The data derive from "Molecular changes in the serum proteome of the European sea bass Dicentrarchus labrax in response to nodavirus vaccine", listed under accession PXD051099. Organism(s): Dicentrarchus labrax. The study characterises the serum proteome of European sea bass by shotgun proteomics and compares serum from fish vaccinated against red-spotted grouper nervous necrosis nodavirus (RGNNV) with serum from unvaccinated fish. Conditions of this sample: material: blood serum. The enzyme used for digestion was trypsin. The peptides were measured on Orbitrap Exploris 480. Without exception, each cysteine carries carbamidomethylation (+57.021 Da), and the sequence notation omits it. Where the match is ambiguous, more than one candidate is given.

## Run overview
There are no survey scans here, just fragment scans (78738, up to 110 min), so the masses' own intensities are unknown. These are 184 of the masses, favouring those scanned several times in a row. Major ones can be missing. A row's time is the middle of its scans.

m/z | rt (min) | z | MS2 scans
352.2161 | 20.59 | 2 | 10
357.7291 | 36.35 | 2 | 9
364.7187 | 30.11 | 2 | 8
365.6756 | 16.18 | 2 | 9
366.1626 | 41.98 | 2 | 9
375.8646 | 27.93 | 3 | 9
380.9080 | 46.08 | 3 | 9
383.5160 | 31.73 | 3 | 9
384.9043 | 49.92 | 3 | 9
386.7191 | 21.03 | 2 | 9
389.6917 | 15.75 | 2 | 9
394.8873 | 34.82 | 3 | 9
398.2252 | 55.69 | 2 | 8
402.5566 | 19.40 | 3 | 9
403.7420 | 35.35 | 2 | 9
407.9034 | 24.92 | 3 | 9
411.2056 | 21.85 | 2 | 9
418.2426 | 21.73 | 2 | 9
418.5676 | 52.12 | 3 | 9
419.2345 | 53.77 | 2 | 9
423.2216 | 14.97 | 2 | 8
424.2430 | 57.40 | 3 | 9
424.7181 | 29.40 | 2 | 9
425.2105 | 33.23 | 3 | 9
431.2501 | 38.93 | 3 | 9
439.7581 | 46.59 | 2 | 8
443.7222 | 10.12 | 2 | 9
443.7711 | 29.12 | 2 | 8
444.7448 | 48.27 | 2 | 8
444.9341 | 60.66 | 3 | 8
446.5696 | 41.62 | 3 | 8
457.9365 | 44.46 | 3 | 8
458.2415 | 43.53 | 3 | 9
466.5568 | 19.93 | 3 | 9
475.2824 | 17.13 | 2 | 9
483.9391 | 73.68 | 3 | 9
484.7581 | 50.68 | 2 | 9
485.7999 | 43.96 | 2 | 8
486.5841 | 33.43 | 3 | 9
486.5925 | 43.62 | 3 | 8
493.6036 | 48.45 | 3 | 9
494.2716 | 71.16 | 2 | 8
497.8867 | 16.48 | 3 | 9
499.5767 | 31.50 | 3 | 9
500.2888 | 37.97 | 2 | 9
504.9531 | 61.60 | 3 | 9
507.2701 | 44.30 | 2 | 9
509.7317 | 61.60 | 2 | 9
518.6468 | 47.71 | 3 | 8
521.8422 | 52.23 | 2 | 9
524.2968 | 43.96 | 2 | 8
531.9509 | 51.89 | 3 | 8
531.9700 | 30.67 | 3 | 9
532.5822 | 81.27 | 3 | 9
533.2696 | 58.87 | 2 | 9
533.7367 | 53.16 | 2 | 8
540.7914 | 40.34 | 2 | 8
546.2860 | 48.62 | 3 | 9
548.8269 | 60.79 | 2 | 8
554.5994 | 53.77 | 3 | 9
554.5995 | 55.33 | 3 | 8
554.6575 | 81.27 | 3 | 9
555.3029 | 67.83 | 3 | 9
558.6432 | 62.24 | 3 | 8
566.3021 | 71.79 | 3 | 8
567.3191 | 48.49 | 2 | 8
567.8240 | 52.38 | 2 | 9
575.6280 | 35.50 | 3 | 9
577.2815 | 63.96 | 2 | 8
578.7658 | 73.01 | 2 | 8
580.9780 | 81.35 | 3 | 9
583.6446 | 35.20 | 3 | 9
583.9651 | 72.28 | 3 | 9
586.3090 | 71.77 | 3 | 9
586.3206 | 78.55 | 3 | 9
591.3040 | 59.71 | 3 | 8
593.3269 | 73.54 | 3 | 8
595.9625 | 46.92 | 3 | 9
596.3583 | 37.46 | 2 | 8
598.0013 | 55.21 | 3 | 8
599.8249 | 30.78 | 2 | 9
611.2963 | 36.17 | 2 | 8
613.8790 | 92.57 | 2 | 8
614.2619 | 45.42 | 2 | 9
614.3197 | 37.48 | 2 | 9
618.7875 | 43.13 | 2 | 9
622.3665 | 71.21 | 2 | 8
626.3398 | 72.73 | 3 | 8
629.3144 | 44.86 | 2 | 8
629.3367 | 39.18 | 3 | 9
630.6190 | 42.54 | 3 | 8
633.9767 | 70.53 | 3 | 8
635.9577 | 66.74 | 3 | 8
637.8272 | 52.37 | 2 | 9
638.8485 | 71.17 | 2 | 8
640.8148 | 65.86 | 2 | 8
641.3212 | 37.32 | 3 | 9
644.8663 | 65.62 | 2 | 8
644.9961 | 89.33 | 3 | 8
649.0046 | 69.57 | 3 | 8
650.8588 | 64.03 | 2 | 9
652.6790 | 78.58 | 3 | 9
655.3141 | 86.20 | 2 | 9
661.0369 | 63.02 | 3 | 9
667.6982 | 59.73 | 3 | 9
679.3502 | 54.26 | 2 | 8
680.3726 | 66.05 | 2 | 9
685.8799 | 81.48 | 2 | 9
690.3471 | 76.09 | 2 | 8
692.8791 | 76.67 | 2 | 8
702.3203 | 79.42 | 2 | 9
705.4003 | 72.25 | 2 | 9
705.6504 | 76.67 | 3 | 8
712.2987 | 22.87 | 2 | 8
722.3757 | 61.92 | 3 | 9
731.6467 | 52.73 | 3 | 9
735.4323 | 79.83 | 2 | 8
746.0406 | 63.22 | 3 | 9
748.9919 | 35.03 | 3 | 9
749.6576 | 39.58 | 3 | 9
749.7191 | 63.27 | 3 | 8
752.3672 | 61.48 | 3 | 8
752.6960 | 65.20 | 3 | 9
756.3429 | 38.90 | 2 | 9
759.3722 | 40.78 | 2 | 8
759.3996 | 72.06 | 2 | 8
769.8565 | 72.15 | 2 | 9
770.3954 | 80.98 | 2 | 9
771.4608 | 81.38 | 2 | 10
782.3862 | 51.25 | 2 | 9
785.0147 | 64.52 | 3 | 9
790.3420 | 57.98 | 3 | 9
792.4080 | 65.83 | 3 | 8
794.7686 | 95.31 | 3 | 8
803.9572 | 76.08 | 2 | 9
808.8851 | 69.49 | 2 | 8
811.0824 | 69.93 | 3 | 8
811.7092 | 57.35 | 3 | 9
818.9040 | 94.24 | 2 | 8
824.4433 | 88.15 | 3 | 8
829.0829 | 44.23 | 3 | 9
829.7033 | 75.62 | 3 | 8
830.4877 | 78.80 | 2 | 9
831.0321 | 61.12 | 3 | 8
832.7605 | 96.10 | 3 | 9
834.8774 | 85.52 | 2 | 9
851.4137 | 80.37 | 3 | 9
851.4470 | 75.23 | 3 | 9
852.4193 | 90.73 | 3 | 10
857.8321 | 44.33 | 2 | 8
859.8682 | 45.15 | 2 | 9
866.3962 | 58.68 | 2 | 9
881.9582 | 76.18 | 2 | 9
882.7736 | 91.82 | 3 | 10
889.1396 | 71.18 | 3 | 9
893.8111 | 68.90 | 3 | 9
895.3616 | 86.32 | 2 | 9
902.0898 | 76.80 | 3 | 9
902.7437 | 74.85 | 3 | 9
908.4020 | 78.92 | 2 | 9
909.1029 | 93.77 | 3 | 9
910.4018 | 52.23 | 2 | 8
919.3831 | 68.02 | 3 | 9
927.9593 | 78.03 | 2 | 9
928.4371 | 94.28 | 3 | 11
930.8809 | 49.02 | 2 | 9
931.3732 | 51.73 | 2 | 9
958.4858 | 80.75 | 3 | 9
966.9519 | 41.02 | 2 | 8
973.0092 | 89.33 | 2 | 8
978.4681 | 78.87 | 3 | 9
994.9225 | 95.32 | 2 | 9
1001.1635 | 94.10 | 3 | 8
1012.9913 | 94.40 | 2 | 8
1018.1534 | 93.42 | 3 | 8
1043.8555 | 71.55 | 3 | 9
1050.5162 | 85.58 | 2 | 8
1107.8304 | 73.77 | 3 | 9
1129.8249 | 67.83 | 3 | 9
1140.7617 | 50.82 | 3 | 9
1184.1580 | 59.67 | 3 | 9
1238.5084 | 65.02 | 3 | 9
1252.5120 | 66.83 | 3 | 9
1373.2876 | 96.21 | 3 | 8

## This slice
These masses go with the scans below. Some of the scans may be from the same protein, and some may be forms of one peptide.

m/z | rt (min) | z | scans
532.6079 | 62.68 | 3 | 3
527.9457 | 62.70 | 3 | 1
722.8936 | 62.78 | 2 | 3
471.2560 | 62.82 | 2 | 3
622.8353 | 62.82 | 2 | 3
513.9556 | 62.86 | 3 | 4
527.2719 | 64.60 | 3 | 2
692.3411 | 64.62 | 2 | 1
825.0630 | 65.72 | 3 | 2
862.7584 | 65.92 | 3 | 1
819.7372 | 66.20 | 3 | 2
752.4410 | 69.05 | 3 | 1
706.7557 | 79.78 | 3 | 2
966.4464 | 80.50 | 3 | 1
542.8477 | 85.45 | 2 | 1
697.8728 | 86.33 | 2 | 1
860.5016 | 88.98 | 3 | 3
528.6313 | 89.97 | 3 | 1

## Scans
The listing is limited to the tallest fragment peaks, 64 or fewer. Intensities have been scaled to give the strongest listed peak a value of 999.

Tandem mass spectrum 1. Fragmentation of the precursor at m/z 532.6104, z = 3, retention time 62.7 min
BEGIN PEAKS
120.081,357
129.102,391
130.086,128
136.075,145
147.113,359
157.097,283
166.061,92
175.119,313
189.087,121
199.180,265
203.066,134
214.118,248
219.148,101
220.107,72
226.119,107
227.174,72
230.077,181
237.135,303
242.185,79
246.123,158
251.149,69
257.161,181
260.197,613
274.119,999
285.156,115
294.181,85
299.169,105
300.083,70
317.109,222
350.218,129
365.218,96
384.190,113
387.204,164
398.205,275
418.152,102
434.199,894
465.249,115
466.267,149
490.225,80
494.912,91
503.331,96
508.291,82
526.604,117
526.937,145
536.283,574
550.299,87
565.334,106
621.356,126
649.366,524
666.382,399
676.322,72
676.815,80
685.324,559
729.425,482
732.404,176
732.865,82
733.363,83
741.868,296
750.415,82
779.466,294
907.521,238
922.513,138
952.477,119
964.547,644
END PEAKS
Fragment ions: 120.081 [imm. F], 175.119 [y1], 199.180 [a2], 227.174 [b2], 365.218 [y6²⁺], 490.225 [y8²⁺], 494.912 [y13³⁺], 503.331 [y4], 526.604 [p-H2O³⁺], 526.937 [p-NH3³⁺], 676.322 [y12-H2O²⁺], 676.815 [y12-NH3²⁺], 685.324 [y12²⁺], 729.425 [y6], 732.865 [y13-H2O²⁺], 733.363 [y13-NH3²⁺], 741.868 [y13²⁺]
Peptide matches:
#1 ILSGFVPDPESLKR plus a potassium ion in place of a proton (+37.956 Da), site not determined 40%

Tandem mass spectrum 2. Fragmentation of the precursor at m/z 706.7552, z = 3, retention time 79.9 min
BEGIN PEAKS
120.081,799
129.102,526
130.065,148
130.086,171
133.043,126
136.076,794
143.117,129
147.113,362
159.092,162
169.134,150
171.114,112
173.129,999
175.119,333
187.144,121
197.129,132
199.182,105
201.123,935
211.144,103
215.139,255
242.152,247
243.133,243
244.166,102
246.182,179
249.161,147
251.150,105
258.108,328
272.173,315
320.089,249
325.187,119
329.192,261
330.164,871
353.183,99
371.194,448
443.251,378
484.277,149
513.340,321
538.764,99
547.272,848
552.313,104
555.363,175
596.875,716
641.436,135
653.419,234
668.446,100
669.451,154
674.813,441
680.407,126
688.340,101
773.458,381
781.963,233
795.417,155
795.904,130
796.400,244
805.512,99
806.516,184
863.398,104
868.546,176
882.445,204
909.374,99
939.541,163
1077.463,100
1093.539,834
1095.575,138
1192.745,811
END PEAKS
Fragment ions: 129.102 [y1-H2O], 130.086 [y1-NH3], 147.113 [y1], 173.129 [y3²⁺], 201.123 [b2], 246.182 [y2], 325.187 [PVQ internal], 330.164 [b3], 353.183 [IQE-H2O internal], 371.194 [IQE internal], 443.251 [b4], 484.277 [ELIQ internal], 513.340 [y5], 552.313 [PVQNL internal], 596.875 [y11²⁺], 641.436 [y6], 653.419 [y12²⁺], 680.407 [PVQNLK internal], 773.458 [y14-NH3²⁺], 781.963 [y14²⁺], 1192.745 [y11]
Peptide matches:
#1 SLELIQELPVQNLKPAVVK 99%

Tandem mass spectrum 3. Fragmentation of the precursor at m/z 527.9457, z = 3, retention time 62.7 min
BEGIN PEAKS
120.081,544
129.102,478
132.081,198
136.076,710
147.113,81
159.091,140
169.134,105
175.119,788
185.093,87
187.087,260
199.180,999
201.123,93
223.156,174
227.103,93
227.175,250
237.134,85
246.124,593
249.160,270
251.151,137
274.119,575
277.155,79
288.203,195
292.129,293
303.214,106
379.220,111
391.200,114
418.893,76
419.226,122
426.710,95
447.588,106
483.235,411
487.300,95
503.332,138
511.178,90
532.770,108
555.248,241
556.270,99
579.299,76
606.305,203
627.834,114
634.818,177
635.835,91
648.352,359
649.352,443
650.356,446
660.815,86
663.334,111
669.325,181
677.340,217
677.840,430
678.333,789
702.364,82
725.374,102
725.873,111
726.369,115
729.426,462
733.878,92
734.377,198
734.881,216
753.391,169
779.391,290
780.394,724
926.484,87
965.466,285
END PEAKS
Fragment ions: 120.081 [imm. F], 175.119 [y1], 199.180 [a2], 227.175 [b2], 274.119 [SGF-H2O internal], 292.129 [SGF internal], 303.214 [y2], 391.200 [SGFV internal], 483.235 [y8²⁺], 503.332 [y4], 532.770 [y9²⁺], 606.305 [y10²⁺], 634.818 [y11²⁺], 669.325 [y12-H2O²⁺], 678.333 [y12²⁺], 725.873 [y13-H2O²⁺], 726.369 [y13-NH3²⁺], 734.881 [y13²⁺], 753.391 [y6], 965.466 [y8]
Peptide matches:
#1 ILSGFVPDPESLKR + an aluminium ion in place of three protons (+23.958 Da) (site open) 90%

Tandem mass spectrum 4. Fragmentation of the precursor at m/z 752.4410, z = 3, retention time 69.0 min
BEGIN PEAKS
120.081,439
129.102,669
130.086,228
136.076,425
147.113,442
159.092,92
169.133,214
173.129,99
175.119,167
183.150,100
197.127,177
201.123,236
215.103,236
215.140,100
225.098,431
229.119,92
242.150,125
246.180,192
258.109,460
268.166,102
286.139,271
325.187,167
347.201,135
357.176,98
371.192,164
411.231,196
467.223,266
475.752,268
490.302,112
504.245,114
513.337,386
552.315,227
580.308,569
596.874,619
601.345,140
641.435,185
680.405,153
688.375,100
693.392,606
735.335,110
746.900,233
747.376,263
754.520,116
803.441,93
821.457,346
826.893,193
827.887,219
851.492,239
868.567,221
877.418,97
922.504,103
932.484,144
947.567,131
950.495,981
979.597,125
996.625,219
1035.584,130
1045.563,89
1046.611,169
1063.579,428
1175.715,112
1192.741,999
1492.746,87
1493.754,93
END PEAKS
Compared with scan 2, this peptide measures about 137.06 Da heavier. Recurring here: scan 2's y1, y2, y3²⁺, y5, y6, y11 and y11²⁺. Shifted by that mass: that scan's b3 to 467.223 (b4 here), b4 to 580.308 (b5 here).
Fragment ions: 129.102 [y1-H2O], 130.086 [y1-NH3], 147.113 [y1], 169.133 [PV-CO internal], 173.129 [y3²⁺], 197.127 [PV internal], 201.123 [SL internal], 225.098 [b2], 242.150 [IQ internal], 246.180 [y2], 258.109 [QE internal], 268.166 [PAV internal], 325.187 [PVQ internal], 347.201 [b6²⁺], 371.192 [IQE internal], 411.231 [b7²⁺], 467.223 [b4], 475.752 [b8²⁺], 490.302 [y9-NH3²⁺], 513.337 [y5], 552.315 [a5], 580.308 [b5], 596.874 [y11²⁺], 641.435 [y6], 680.405 [PVQNLK internal], 693.392 [b6], 754.520 [y7], 803.441 [b7-H2O], 821.457 [b7], 868.567 [y8], 922.504 [a8], 932.484 [b8-H2O], 950.495 [b8], 979.597 [y9-NH3], 996.625 [y9], 1035.584 [a9], 1045.563 [b9-H2O], 1063.579 [b9], 1175.715 [y11-NH3], 1192.741 [y11]
Peptide matches:
#1 HSLELIQELPVQNLKPAVVK 99%

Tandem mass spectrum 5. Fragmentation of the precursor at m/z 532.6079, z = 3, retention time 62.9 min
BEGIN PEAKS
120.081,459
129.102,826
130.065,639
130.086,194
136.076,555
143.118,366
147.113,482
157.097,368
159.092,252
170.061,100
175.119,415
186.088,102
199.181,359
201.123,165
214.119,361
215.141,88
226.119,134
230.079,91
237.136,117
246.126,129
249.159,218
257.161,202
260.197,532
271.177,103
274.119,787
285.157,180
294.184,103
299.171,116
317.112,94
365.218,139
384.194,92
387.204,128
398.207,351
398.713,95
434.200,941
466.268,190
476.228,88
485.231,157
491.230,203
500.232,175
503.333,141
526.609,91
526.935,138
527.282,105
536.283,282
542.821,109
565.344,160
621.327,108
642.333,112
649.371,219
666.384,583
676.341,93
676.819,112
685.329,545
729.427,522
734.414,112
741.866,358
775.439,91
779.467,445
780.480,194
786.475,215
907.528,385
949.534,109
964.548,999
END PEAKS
Fragment ions: 120.081 [imm. F], 175.119 [y1], 199.181 [a2], 365.218 [y6²⁺], 503.333 [y4], 526.609 [p-H2O³⁺], 526.935 [p-NH3³⁺], 676.819 [y12-NH3²⁺], 685.329 [y12²⁺], 729.427 [y6], 741.866 [y13²⁺]
Peptide matches:
#1 ILSGFVPDPESLKR with a calcium ion in place of two protons (+37.947 Da) (unlocalised) 40%

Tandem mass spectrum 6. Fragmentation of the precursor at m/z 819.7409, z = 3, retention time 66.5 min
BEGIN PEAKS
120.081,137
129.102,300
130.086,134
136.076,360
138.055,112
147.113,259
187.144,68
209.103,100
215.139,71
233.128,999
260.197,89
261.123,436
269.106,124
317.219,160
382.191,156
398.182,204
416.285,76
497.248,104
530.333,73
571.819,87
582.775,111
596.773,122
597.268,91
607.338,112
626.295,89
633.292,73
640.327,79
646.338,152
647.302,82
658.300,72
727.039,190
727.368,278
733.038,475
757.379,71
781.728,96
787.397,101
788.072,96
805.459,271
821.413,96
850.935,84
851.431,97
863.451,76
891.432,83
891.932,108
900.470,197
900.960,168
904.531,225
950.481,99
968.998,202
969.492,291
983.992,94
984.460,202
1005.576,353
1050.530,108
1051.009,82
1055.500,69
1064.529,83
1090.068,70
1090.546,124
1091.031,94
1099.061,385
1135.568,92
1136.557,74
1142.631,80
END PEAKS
Fragment ions: 120.081 [imm. F], 129.102 [y1-H2O], 130.086 [y1-NH3], 136.076 [imm. Y], 147.113 [y1], 209.103 [AH internal], 233.128 [a2], 260.197 [y2], 261.123 [b2], 317.219 [y3], 398.182 [PYH internal], 416.285 [y4], 497.248 [PYHV internal], 530.333 [y5], 571.819 [y10²⁺], 607.338 [y11²⁺], 626.295 [PYHVE internal], 658.300 [b5], 733.038 [y19³⁺], 787.397 [y20³⁺], 805.459 [y7], 850.935 [y15²⁺], 851.431 [y15²⁺ iso1], 900.470 [y16²⁺], 904.531 [y8], 968.998 [y17²⁺], 969.492 [y17²⁺ iso1], 1005.576 [y9], 1050.530 [y18²⁺], 1090.546 [y19-NH3²⁺], 1099.061 [y19²⁺], 1142.631 [y10]
Peptide matches:
#1 PYPYHVEKDDAHTVFQNVGLK 99%

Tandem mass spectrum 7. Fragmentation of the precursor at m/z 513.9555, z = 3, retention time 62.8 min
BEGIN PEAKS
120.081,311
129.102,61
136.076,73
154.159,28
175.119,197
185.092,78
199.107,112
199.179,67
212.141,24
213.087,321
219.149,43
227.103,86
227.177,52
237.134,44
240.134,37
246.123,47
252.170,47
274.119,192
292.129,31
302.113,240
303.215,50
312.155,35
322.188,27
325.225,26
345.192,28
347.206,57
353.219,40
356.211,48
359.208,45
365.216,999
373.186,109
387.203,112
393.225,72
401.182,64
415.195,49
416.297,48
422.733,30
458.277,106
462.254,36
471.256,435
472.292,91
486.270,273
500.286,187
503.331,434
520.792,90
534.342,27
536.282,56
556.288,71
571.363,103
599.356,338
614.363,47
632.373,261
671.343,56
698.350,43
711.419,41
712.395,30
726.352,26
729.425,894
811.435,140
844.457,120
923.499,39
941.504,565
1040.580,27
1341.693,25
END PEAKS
Relative to scan 3, the neutral mass is about 41.97 Da lighter. Recurring here: that scan's b2, y1, y2 and y4.
Fragment ions: 120.081 [imm. F], 175.119 [y1], 185.092 [PD-CO internal], 199.107 [PE-CO internal], 199.179 [a2], 213.087 [PD internal], 227.103 [PE internal], 227.177 [b2], 240.134 [LS[-18.0106]G internal], 252.170 [y4²⁺], 274.119 [S[-18.0106]GF internal], 303.215 [y2], 312.155 [VPD internal], 325.225 [a4], 353.219 [b4], 356.211 [y6-H2O²⁺], 365.216 [y6²⁺], 373.186 [S[-18.0106]GFV internal], 387.203 [LS[-18.0106]GF internal], 416.297 [y3], 422.733 [y7²⁺], 462.254 [y8-H2O²⁺], 471.256 [y8²⁺], 472.292 [a5], 500.286 [b5], 503.331 [y4], 520.792 [y9²⁺], 571.363 [a6], 599.356 [b6], 614.363 [y5-H2O], 632.373 [y5], 711.419 [y6-H2O], 712.395 [y6-NH3], 729.425 [y6], 811.435 [b8], 844.457 [y7], 923.499 [y8-H2O], 941.504 [y8], 1040.580 [y9]
Peptide matches:
#1 ILS[-18.0106]GFVPDPESLKR 85%

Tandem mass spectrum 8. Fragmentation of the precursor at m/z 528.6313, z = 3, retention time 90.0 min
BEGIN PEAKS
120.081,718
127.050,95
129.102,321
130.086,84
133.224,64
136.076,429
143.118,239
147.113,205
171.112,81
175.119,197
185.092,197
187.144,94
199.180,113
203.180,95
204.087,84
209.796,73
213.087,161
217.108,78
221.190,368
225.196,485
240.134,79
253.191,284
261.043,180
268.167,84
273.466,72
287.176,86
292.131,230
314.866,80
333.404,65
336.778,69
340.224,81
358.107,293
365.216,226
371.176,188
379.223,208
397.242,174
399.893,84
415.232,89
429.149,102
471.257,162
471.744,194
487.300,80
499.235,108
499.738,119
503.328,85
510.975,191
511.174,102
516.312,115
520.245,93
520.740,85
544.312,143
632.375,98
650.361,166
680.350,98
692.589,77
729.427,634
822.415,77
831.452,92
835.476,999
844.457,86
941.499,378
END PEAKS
Against scan 7, the neutral mass is about 44.03 Da heavier. The peaks in common include that scan's y1, y4, y5, y6, y6²⁺, y7, y8 and y8²⁺. Moved by the same mass: scan 7's b4 to 397.242, b5 to 544.312.
Fragment ions: 120.081 [imm. F], 175.119 [y1], 225.196 [a2], 253.191 [b2], 292.131 [SGF internal], 340.224 [b3], 365.216 [y6²⁺], 397.242 [b4], 471.257 [y8²⁺], 503.328 [y4], 544.312 [b5], 632.375 [y5], 729.427 [y6], 844.457 [y7], 941.499 [y8]
Peptide matches:
#1 [+26.0157]-ILSGFVPDPESLKR 85%

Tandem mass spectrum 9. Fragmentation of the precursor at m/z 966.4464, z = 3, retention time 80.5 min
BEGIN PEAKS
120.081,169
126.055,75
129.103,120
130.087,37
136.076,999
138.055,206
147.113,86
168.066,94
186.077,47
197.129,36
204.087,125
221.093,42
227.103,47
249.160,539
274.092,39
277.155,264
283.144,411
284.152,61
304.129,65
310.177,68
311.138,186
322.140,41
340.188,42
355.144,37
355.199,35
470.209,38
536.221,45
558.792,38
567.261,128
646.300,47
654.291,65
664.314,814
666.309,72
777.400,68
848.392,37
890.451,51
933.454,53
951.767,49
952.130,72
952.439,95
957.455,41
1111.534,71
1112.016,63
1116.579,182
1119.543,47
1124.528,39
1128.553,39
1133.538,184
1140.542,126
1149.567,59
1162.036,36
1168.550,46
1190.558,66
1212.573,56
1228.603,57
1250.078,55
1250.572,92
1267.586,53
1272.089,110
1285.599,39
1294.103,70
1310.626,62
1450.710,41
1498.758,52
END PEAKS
Fragment ions: 120.081 [imm. F], 129.103 [y1-H2O], 130.087 [y1-NH3], 136.076 [imm. Y], 147.113 [y1], 283.144 [a2], 304.129 [YGT-H2O internal], 310.177 [y2], 311.138 [b2], 322.140 [YGT internal], 355.199 [GTPV internal], 470.209 [y3], 567.261 [y4], 654.291 [y5], 1124.528 [y20-H2O²⁺], 1133.538 [y20²⁺], 1140.542 [y9], 1212.573 [y22²⁺], 1294.103 [y23²⁺], 1450.710 [y13]
Peptide matches:
#1 YFYGTPVITTEHPGGVPEFISPCYK + a potassium ion in place of a proton (+37.956 Da) (site open) 40%

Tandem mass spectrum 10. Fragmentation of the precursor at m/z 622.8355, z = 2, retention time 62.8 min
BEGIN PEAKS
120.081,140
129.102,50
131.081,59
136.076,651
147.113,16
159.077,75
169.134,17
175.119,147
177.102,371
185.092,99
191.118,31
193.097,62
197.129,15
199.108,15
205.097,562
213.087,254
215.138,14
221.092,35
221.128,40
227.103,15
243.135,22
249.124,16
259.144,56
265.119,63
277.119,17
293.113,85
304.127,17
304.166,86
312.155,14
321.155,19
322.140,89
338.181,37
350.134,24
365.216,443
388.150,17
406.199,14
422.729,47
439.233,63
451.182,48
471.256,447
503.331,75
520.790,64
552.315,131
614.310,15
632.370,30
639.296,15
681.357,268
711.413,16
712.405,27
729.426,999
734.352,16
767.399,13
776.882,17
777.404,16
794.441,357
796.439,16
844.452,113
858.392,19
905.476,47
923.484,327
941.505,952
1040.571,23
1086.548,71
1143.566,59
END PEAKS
Against scan 7, the neutral mass is about 295.19 Da lighter. Recurring here: that scan's y6, y6²⁺, y7, y7²⁺, y8, y8²⁺, y9 and y9²⁺. Moved by the same mass: that scan's b5 to 205.097 (b2 here), b6 to 304.166 (b3 here).
Fragment ions: 120.081 [imm. F], 169.134 [VP-CO internal], 175.119 [y1], 177.102 [a2], 185.092 [PD-CO internal], 197.129 [VP internal], 199.108 [PE-CO internal], 205.097 [b2], 213.087 [PD internal], 227.103 [PE internal], 304.166 [b3], 312.155 [VPD internal], 365.216 [y6²⁺], 422.729 [y7²⁺], 471.256 [y8²⁺], 503.331 [y4], 520.790 [y9²⁺], 632.370 [y5], 639.296 [PDPESL internal], 711.413 [y6-H2O], 712.405 [y6-NH3], 729.426 [y6], 844.452 [y7], 941.505 [y8], 1040.571 [y9]
Peptide matches:
#1 GFVPDPESLKR 99%

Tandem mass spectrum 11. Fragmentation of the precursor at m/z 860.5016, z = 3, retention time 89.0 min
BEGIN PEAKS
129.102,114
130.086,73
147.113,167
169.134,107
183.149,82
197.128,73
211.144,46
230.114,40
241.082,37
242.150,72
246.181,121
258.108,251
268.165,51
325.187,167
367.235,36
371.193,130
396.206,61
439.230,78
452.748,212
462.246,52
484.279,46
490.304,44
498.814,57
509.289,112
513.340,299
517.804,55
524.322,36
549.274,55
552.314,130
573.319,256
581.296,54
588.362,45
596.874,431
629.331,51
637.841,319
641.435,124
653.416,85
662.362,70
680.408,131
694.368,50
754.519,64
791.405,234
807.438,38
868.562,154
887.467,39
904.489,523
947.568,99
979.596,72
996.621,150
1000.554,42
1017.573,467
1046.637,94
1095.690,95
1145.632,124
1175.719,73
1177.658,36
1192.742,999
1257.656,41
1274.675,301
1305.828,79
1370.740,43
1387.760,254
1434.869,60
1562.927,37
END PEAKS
Relative to scan 4, this peptide measures about 324.18 Da heavier. Recurring here: that scan's y2, y5, y6, y7, y8, y9, y11 and y11²⁺. Shifted by that mass, divided by the ion's charge: scan 4's b2 to 549.274 (b5 here), b4 to 791.405 (b7 here), b5 to 904.489 (b8 here), b6 to 1017.573 (b9 here), b6²⁺ to 509.289 (b9²⁺ here).
Fragment ions: 129.102 [y1-H2O], 130.086 [y1-NH3], 147.113 [y1], 169.134 [PV-CO internal], 183.149 [a2], 197.128 [PV internal], 211.144 [b2], 230.114 [QE-CO internal], 242.150 [IQ internal], 246.181 [y2], 258.108 [QE internal], 268.165 [PAV internal], 325.187 [b3], 367.235 [PAVV internal], 371.193 [IQE internal], 396.206 [b7²⁺], 439.230 [PVQN internal], 452.748 [b8²⁺], 462.246 [b4], 484.279 [ELIQ internal], 490.304 [y9-NH3²⁺], 498.814 [y9²⁺], 509.289 [b9²⁺], 513.340 [y5], 549.274 [b5], 552.314 [PVQNL internal], 573.319 [b10²⁺], 588.362 [y11-NH3²⁺], 596.874 [y11²⁺], 629.331 [b11-NH3²⁺], 637.841 [b11²⁺], 641.435 [y6], 653.416 [y12²⁺], 662.362 [b6], 680.408 [PVQNLK internal], 754.519 [y7], 791.405 [b7], 868.562 [y8], 887.467 [b8-NH3], 904.489 [b8], 979.596 [y9-NH3], 996.621 [y9], 1000.554 [b9-NH3], 1017.573 [b9], 1095.690 [y10], 1145.632 [b10], 1175.719 [y11-NH3], 1192.742 [y11], 1257.656 [b11-NH3], 1274.675 [b11], 1305.828 [y12], 1370.740 [b12-NH3], 1387.760 [b12], 1434.869 [y13], 1562.927 [y14]
Peptide matches:
#1 PINHSLELIQELPVQNLKPAVVK 99%

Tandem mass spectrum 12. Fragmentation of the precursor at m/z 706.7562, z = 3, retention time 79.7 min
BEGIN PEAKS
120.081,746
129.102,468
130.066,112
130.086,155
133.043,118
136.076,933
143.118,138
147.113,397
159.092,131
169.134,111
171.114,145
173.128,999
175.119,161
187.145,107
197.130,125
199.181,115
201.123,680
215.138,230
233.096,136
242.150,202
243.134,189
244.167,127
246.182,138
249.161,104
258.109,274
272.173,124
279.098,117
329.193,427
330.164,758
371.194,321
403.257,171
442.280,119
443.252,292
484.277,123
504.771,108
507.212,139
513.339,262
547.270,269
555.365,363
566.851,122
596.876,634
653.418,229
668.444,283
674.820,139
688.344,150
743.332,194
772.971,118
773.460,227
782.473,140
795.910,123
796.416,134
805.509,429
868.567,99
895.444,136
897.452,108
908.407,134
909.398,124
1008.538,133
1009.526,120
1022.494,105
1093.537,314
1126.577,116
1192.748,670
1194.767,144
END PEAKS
The same precursor as scan 2 and at about the same time. Shared peaks include scan 2's b4, y1, y2, y3²⁺, y5, y11, y11²⁺ and y12²⁺.
Fragment ions: 129.102 [y1-H2O], 130.086 [y1-NH3], 147.113 [y1], 173.128 [y3²⁺], 201.123 [b2], 246.182 [y2], 330.164 [b3], 371.194 [IQE internal], 443.252 [b4], 484.277 [ELIQ internal], 513.339 [y5], 596.876 [y11²⁺], 653.418 [y12²⁺], 772.971 [y14-H2O²⁺], 773.460 [y14-NH3²⁺], 796.416 [b7-NH3], 868.567 [y8], 1192.748 [y11]
Peptide matches:
#1 SLELIQELPVQNLKPAVVK 99%

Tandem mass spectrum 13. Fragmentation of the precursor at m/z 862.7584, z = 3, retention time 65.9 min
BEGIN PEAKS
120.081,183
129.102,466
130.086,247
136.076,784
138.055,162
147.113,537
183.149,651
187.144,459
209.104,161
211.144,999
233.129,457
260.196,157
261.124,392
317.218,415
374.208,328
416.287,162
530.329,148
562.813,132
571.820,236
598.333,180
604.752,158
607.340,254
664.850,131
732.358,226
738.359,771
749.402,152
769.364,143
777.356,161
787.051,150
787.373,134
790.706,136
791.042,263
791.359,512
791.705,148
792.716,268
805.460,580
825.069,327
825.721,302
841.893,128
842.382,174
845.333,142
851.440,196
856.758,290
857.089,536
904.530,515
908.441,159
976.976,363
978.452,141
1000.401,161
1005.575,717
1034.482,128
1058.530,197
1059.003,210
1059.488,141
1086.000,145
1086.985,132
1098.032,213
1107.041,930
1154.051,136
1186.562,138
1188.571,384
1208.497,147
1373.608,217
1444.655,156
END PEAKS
Fragment ions: 120.081 [imm. F], 129.102 [y1-H2O], 130.086 [y1-NH3], 136.076 [imm. Y], 147.113 [y1], 183.149 [a2], 209.104 [AH internal], 211.144 [b2], 233.129 [PY-CO internal], 260.196 [y2], 261.124 [PY internal], 317.218 [y3], 374.208 [b3], 416.287 [y4], 530.329 [y5], 562.813 [y10-H2O²⁺], 571.820 [y10²⁺], 598.333 [y11-H2O²⁺], 607.340 [y11²⁺], 664.850 [y12²⁺], 738.359 [y19³⁺], 791.359 [b13²⁺], 792.716 [y20³⁺], 805.460 [y7], 825.069 [y21³⁺], 856.758 [p-H2O³⁺], 857.089 [p-NH3³⁺], 904.530 [y8], 908.441 [y16²⁺], 976.976 [y17²⁺], 1005.575 [y9], 1086.000 [b18²⁺], 1098.032 [y19-H2O²⁺], 1107.041 [y19²⁺], 1188.571 [y20²⁺], 1373.608 [b11], 1444.655 [b12]
Peptide matches:
#1 LPYPYHDEKDDAHTVFQNVGLK 99%

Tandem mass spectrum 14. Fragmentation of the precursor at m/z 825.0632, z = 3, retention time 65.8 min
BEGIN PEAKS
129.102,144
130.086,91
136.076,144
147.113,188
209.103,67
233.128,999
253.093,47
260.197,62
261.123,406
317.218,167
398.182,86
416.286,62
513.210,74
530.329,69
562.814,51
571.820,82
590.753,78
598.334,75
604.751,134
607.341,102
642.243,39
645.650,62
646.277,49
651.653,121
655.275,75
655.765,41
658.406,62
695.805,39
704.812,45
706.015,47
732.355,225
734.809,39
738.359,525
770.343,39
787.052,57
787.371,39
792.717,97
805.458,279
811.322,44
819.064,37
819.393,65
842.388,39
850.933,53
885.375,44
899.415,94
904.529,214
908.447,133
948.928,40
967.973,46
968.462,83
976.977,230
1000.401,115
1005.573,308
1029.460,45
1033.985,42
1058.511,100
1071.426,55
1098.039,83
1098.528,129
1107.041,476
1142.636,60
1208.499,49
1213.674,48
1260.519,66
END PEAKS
Against scan 13, this peptide measures about 113.09 Da lighter. The peaks in common include scan 13's y9, y10²⁺, y11²⁺, y16²⁺, y17²⁺, y19²⁺, y19³⁺ and y20³⁺. Moved by the same mass, divided by the ion's charge: that scan's b3 to 261.123 (b2 here), b11 to 1260.519 (b10 here), b13²⁺ to 734.809 (b12²⁺ here), b18²⁺ to 1029.460 (b17²⁺ here).
Fragment ions: 129.102 [y1-H2O], 130.086 [y1-NH3], 136.076 [imm. Y], 147.113 [y1], 209.103 [AH internal], 233.128 [a2], 253.093 [HD internal], 260.197 [y2], 261.123 [b2], 317.218 [y3], 398.182 [PYH internal], 416.286 [y4], 513.210 [PYHD internal], 530.329 [y5], 562.814 [y10-H2O²⁺], 571.820 [y10²⁺], 598.334 [y11-H2O²⁺], 607.341 [y11²⁺], 734.809 [b12²⁺], 738.359 [y19³⁺], 770.343 [PYHDEK internal], 792.717 [y20³⁺], 805.458 [y7], 819.064 [p-H2O³⁺], 819.393 [p-NH3³⁺], 850.933 [y15²⁺], 904.529 [y8], 908.447 [y16²⁺], 967.973 [y17-H2O²⁺], 968.462 [y17-NH3²⁺], 976.977 [y17²⁺], 1005.573 [y9], 1029.460 [b17²⁺], 1058.511 [y18²⁺], 1098.039 [y19-H2O²⁺], 1098.528 [y19-NH3²⁺], 1107.041 [y19²⁺], 1142.636 [y10], 1213.674 [y11], 1260.519 [b10]
Peptide matches:
#1 PYPYHDEKDDAHTVFQNVGLK 99%

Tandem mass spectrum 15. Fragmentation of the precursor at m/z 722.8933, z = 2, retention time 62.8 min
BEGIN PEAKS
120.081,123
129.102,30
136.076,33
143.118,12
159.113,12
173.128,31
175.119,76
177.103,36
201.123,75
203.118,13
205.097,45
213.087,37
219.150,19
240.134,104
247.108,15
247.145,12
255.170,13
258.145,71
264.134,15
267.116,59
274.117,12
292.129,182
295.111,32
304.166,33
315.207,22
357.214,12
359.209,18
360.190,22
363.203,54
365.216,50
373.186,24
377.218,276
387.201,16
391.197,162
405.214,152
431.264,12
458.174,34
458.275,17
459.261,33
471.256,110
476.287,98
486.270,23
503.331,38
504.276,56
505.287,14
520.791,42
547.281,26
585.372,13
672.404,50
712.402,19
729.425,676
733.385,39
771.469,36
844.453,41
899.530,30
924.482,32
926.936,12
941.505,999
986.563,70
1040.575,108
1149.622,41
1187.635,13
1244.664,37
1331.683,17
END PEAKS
Against scan 10, the neutral mass is about 200.12 Da heavier. The peaks in common include that scan's y4, y6, y6²⁺, y7, y8, y8²⁺, y9 and y9²⁺. Shifted by that mass: that scan's b2 to 405.214 (b4 here), b3 to 504.276 (b5 here).
Fragment ions: 120.081 [imm. F], 173.128 [a2], 175.119 [y1], 177.103 [GF-CO internal], 201.123 [b2], 205.097 [GF internal], 213.087 [PD internal], 219.150 [FV-CO internal], 240.134 [b3-H2O], 247.145 [FV internal], 258.145 [b3], 274.117 [SGF-H2O internal], 292.129 [SGF internal], 304.166 [GFV internal], 365.216 [y6²⁺], 377.218 [a4], 387.201 [b4-H2O], 391.197 [SGFV internal], 405.214 [b4], 471.256 [y8²⁺], 476.287 [a5], 486.270 [b5-H2O], 503.331 [y4], 504.276 [b5], 520.791 [y9²⁺], 712.402 [y6-NH3], 729.425 [y6], 844.453 [y7], 924.482 [y8-NH3], 941.505 [y8], 1040.575 [y9], 1187.635 [y10], 1244.664 [y11]
Peptide matches:
#1 LSGFVPDPESLKR 99%

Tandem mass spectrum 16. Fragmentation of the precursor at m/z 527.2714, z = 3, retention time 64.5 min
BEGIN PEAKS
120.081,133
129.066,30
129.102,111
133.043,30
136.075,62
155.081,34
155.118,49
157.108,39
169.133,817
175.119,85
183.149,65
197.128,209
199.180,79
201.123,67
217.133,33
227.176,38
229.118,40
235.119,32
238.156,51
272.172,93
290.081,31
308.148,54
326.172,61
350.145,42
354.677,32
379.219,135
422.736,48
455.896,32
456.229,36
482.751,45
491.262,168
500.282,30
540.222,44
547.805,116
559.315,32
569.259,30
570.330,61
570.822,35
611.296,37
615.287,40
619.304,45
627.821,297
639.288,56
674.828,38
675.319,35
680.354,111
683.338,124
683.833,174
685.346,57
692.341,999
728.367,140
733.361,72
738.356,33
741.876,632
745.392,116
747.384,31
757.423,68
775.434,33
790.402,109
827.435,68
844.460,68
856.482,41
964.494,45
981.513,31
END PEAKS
Fragment ions: 133.043 [imm. C(cam)], 157.108 [y1-H2O], 169.133 [a2], 175.119 [y1], 197.128 [b2], 201.123 [VE-CO internal], 229.118 [VE internal], 272.172 [y2], 290.081 [EC internal], 326.172 [b3], 422.736 [y6²⁺], 482.751 [y7-NH3²⁺], 491.262 [y7²⁺], 540.222 [ECLH internal], 547.805 [y8²⁺], 559.315 [y4], 619.304 [y9-NH3²⁺], 627.821 [y9²⁺], 683.338 [y10-H2O²⁺], 683.833 [y10-NH3²⁺], 692.341 [y10²⁺], 728.367 [y5-NH3], 733.361 [y11-NH3²⁺], 741.876 [y11²⁺], 745.392 [y5], 790.402 [p²⁺], 827.435 [y6-NH3], 844.460 [y6], 964.494 [y7-NH3], 981.513 [y7]
Peptide matches:
#1 PVECLHVWMRPR 99%

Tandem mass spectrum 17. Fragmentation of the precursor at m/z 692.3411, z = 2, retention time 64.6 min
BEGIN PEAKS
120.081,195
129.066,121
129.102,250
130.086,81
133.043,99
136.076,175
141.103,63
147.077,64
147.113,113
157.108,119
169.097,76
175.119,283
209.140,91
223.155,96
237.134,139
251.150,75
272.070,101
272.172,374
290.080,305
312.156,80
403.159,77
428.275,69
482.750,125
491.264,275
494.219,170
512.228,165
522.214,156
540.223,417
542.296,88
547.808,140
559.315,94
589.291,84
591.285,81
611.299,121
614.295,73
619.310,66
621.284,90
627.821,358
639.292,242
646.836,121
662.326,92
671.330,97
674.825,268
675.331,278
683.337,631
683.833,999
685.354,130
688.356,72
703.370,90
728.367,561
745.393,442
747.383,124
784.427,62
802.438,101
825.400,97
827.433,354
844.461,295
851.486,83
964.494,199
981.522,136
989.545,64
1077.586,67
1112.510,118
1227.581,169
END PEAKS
Compared with scan 16, the neutral mass is about 196.12 Da lighter. Shared peaks include that scan's y2, y4, y5, y6, y7, y7²⁺, y8²⁺ and y9²⁺.
Fragment ions: 133.043 [imm. C(cam)], 157.108 [y1-H2O], 175.119 [y1], 209.140 [HV-CO internal], 223.155 [LH-CO internal], 237.134 [HV internal], 251.150 [LH internal], 272.070 [b2-H2O], 272.172 [y2], 290.080 [b2], 428.275 [y3], 482.750 [y7-NH3²⁺], 491.264 [y7²⁺], 512.228 [a4], 522.214 [b4-H2O], 540.223 [b4], 547.808 [y8²⁺], 559.315 [y4], 611.299 [a5], 619.310 [y9-NH3²⁺], 621.284 [b5-H2O], 627.821 [y9²⁺], 639.292 [b5], 683.337 [p-H2O²⁺], 683.833 [p-NH3²⁺], 728.367 [y5-NH3], 745.393 [y5], 827.433 [y6-NH3], 844.461 [y6], 964.494 [y7-NH3], 981.522 [y7], 1077.586 [y8-NH3], 1112.510 [b8]
Peptide matches:
#1 ECLHVWMRPR 99%

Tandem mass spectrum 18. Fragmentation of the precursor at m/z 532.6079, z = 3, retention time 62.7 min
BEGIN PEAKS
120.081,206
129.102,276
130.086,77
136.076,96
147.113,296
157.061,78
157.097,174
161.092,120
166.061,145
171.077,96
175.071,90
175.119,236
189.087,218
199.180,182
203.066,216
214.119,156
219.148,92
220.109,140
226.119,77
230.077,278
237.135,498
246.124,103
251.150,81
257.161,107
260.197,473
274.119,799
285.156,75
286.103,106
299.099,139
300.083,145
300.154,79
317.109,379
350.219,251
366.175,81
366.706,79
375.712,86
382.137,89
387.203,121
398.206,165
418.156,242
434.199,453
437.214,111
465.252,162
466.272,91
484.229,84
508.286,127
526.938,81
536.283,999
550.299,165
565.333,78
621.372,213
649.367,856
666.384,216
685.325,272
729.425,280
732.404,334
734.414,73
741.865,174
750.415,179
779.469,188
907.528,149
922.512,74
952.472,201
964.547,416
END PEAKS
Fragment ions: 120.081 [imm. F], 175.119 [y1], 199.180 [a2], 526.938 [p-NH3³⁺], 685.325 [y12²⁺], 729.425 [y6], 741.865 [y13²⁺]
Peptide matches:
#1 ILSGFVPDPESLKR plus a calcium ion in place of two protons (+37.947 Da), site not determined 40%

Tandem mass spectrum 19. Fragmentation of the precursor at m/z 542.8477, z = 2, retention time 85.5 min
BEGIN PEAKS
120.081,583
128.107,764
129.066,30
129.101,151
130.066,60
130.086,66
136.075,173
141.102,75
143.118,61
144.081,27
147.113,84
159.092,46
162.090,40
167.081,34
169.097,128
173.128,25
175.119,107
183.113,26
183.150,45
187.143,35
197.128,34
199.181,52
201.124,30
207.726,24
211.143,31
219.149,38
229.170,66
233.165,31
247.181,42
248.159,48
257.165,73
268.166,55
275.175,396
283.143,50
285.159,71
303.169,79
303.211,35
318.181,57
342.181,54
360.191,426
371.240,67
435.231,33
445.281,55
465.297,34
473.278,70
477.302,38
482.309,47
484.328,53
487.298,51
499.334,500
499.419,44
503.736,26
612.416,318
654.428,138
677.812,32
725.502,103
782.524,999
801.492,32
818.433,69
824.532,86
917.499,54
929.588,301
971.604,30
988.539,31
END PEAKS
Fragment ions: 120.081 [imm. F], 128.107 [a1], 129.101 [y1-H2O], 130.086 [y1-NH3], 147.113 [y1], 183.150 [LP-CO internal], 197.128 [PV internal], 211.143 [LP internal], 275.175 [a2], 285.159 [b2-H2O], 303.169 [b2], 303.211 [y2], 318.181 [FGL internal], 342.181 [b3-H2O], 360.191 [b3], 445.281 [a4], 465.297 [y8²⁺], 473.278 [b4], 482.309 [y4-NH3], 499.334 [y4], 612.416 [y5], 725.502 [y6], 782.524 [y7], 929.588 [y8]
Peptide matches:
#1 [+42.0106]-IFGLLPVRK 85%

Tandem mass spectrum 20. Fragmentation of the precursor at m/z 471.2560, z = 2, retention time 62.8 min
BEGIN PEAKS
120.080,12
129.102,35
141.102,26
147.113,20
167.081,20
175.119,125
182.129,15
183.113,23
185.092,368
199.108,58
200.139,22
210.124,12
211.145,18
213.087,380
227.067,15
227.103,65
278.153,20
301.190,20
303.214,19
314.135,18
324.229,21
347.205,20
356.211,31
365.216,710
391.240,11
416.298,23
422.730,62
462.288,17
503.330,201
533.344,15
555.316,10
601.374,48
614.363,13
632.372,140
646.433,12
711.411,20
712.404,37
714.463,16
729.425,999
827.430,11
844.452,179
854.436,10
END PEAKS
Against scan 10, the neutral mass is about 303.16 Da lighter. The peaks in common include that scan's y1, y4, y5, y6, y6²⁺, y7 and y7²⁺.
Fragment ions: 175.119 [y1], 185.092 [a2], 199.108 [PE-CO internal], 213.087 [b2], 227.103 [PE internal], 303.214 [y2], 314.135 [PES internal], 356.211 [y6-H2O²⁺], 365.216 [y6²⁺], 416.298 [y3], 422.730 [y7²⁺], 503.330 [y4], 555.316 [PESLK internal], 614.363 [y5-H2O], 632.372 [y5], 711.411 [y6-H2O], 712.404 [y6-NH3], 729.425 [y6], 827.430 [y7-NH3], 844.452 [y7]
Peptide matches:
#1 PDPESLKR 99%

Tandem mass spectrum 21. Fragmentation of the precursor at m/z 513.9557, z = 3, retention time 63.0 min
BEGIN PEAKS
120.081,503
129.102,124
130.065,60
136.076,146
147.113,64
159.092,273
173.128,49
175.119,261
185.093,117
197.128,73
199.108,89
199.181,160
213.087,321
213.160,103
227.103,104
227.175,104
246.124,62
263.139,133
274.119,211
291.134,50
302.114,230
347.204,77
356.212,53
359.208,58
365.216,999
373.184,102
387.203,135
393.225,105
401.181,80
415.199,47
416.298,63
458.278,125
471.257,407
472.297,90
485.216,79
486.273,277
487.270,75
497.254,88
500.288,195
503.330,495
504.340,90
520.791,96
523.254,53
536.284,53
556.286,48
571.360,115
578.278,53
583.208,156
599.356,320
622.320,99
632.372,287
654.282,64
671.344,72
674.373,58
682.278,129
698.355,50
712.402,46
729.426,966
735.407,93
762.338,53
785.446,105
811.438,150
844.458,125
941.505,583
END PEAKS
The same precursor as scan 7 and at about the same time. Shared peaks include that scan's y4, y5, y6, y6²⁺, y7, y8, y8²⁺ and y9²⁺.
Fragment ions: 120.081 [imm. F], 175.119 [y1], 185.093 [PD-CO internal], 197.128 [VP internal], 199.108 [PE-CO internal], 199.181 [a2], 213.087 [PD internal], 227.103 [PE internal], 227.175 [b2], 274.119 [S[-18.0106]GF internal], 356.212 [y6-H2O²⁺], 365.216 [y6²⁺], 373.184 [S[-18.0106]GFV internal], 387.203 [LS[-18.0106]GF internal], 416.298 [y3], 471.257 [y8²⁺], 500.288 [b5], 503.330 [y4], 520.791 [y9²⁺], 571.360 [a6], 599.356 [b6], 632.372 [y5], 674.373 [b13-H2O²⁺], 712.402 [y6-NH3], 729.426 [y6], 811.438 [b8], 844.458 [y7], 941.505 [y8]
Peptide matches:
#1 ILS[-18.0106]GFVPDPESLKR 85%

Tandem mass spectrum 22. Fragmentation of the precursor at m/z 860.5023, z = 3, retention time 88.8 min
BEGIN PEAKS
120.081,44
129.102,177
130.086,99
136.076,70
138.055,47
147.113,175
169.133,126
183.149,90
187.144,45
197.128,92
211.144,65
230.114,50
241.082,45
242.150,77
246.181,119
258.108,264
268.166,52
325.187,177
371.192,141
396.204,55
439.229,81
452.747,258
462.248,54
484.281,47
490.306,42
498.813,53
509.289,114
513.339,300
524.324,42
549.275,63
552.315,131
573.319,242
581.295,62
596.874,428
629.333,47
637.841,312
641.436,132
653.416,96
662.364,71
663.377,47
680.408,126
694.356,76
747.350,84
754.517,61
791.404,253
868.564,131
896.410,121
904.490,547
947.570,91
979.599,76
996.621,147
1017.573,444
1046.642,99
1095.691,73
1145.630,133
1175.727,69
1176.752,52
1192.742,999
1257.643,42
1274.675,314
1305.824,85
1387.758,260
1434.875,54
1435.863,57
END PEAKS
The same precursor as scan 11 and at about the same time. The peaks in common include that scan's y9, y9²⁺, y10, y11, y11²⁺, y12, y12²⁺ and y13.
Fragment ions: 129.102 [y1-H2O], 130.086 [y1-NH3], 147.113 [y1], 169.133 [PV-CO internal], 183.149 [a2], 197.128 [PV internal], 211.144 [b2], 230.114 [QE-CO internal], 242.150 [IQ internal], 246.181 [y2], 258.108 [QE internal], 268.166 [PAV internal], 325.187 [b3], 371.192 [IQE internal], 396.204 [b7²⁺], 439.229 [PVQN internal], 452.747 [b8²⁺], 462.248 [b4], 498.813 [y9²⁺], 509.289 [b9²⁺], 513.339 [y5], 549.275 [b5], 552.315 [PVQNL internal], 573.319 [b10²⁺], 596.874 [y11²⁺], 629.333 [b11-NH3²⁺], 637.841 [b11²⁺], 641.436 [y6], 653.416 [y12²⁺], 662.364 [b6], 680.408 [PVQNLK internal], 754.517 [y7], 791.404 [b7], 868.564 [y8], 904.490 [b8], 979.599 [y9-NH3], 996.621 [y9], 1017.573 [b9], 1095.691 [y10], 1145.630 [b10], 1192.742 [y11], 1257.643 [b11-NH3], 1274.675 [b11], 1305.824 [y12], 1387.758 [b12], 1434.875 [y13]
Peptide matches:
#1 PINHSLELIQELPVQNLKPAVVK 99%

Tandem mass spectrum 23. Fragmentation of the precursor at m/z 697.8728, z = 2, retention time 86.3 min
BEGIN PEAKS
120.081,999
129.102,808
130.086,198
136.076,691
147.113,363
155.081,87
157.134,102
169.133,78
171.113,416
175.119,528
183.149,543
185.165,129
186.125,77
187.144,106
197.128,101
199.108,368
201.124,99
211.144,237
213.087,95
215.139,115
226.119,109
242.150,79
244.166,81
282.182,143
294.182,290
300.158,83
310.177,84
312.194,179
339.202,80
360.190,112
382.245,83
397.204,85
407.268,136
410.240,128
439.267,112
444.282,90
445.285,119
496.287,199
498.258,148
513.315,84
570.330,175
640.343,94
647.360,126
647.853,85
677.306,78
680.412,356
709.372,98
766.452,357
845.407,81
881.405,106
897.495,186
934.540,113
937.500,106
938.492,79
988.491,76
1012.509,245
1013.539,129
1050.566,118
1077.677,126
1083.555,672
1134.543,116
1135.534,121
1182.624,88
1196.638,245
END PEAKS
Fragment ions: 120.081 [imm. F], 129.102 [y1-H2O], 130.086 [y1-NH3], 136.076 [imm. Y], 147.113 [y1], 169.133 [PV-CO internal], 171.113 [a2], 183.149 [PI-CO internal], 197.128 [PV internal], 199.108 [b2], 211.144 [PI internal], 282.182 [PIA internal], 294.182 [y2], 300.158 [IAD internal], 312.194 [b3], 360.190 [PVY internal], 407.268 [y3], 498.258 [b5], 570.330 [y4], 647.360 [y11²⁺], 766.452 [y6], 897.495 [y7], 988.491 [b9], 1012.509 [y8], 1083.555 [y9], 1196.638 [y10]
Peptide matches:
#1 TPIADMPVYLFK 99%

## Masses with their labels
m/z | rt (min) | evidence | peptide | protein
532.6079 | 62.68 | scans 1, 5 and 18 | ILSGFVPDPESLKR with a potassium ion in place of a proton (+37.956 Da) (unlocalised) (only a guess) | a variant or close relative of Alpha-2-macroglobulin (A0A8P4G730), if the peptide is right
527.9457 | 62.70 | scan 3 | ILSGFVPDPESLKR with an aluminium ion in place of three protons (+23.958 Da); the site is not settled | a variant or close relative of Alpha-2-macroglobulin (A0A8P4G730)
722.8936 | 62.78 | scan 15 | LSGFVPDPESLKR | a variant or close relative of Alpha-2-macroglobulin (A0A8P4G730)
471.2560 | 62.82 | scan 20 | PDPESLKR | a variant or close relative of Alpha-2-macroglobulin (A0A8P4G730)
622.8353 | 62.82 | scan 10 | GFVPDPESLKR | a variant or close relative of Alpha-2-macroglobulin (A0A8P4G730)
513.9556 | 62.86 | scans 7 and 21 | ILS[-18.0106]GFVPDPESLKR | a variant or close relative of Alpha-2-macroglobulin (A0A8P4G730)
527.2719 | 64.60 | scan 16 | PVECLHVWMRPR | a variant or close relative of Alpha-2-macroglobulin (A0A8P4G730)
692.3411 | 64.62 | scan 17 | ECLHVWMRPR | a variant or close relative of Alpha-2-macroglobulin (A0A8P4G730)
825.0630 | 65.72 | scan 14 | PYPYHDEKDDAHTVFQNVGLK | a variant or close relative of Alpha-2-macroglobulin (A0A8P4G730)
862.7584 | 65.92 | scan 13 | LPYPYHDEKDDAHTVFQNVGLK | a variant or close relative of Alpha-2-macroglobulin (A0A8P4G730)
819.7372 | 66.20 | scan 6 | PYPYHVEKDDAHTVFQNVGLK | a variant or close relative of Alpha-2-macroglobulin (A0A8P4G730)
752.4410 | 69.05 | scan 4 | HSLELIQELPVQNLKPAVVK | a variant or close relative of Alpha-2-macroglobulin (A0A8P4G730)
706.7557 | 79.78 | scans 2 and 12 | SLELIQELPVQNLKPAVVK | a variant or close relative of Alpha-2-macroglobulin (A0A8P4G730)
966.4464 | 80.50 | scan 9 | YFYGTPVITTEHPGGVPEFISPCYK + a potassium ion in place of a proton (+37.956 Da) (site open) (only a guess) | a variant or close relative of Alpha-2-macroglobulin (A0A8P4G730), if the peptide is right
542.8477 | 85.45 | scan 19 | [+42.0106]-IFGLLPVRK | a variant or close relative of Alpha-2-macroglobulin (A0A8P4G730)
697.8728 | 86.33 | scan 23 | TPIADMPVYLFK | a variant or close relative of Alpha-2-macroglobulin (A0A8P4G730)
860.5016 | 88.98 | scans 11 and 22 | PINHSLELIQELPVQNLKPAVVK | a variant or close relative of Alpha-2-macroglobulin (A0A8P4G730)
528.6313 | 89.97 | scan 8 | [+26.0157]-ILSGFVPDPESLKR | a variant or close relative of Alpha-2-macroglobulin (A0A8P4G730)

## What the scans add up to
- Scans 2, 3, 4, 6, 7, 8, 10, 11, 12, 13, 14, 15, 16, 17, 19, 20, 21, 22 and 23: 14 peptides of Alpha-2-macroglobulin (LOC127362165, A0A8P4G730) or of its close relatives. Scans 1, 5, 9 and 18 may belong here too.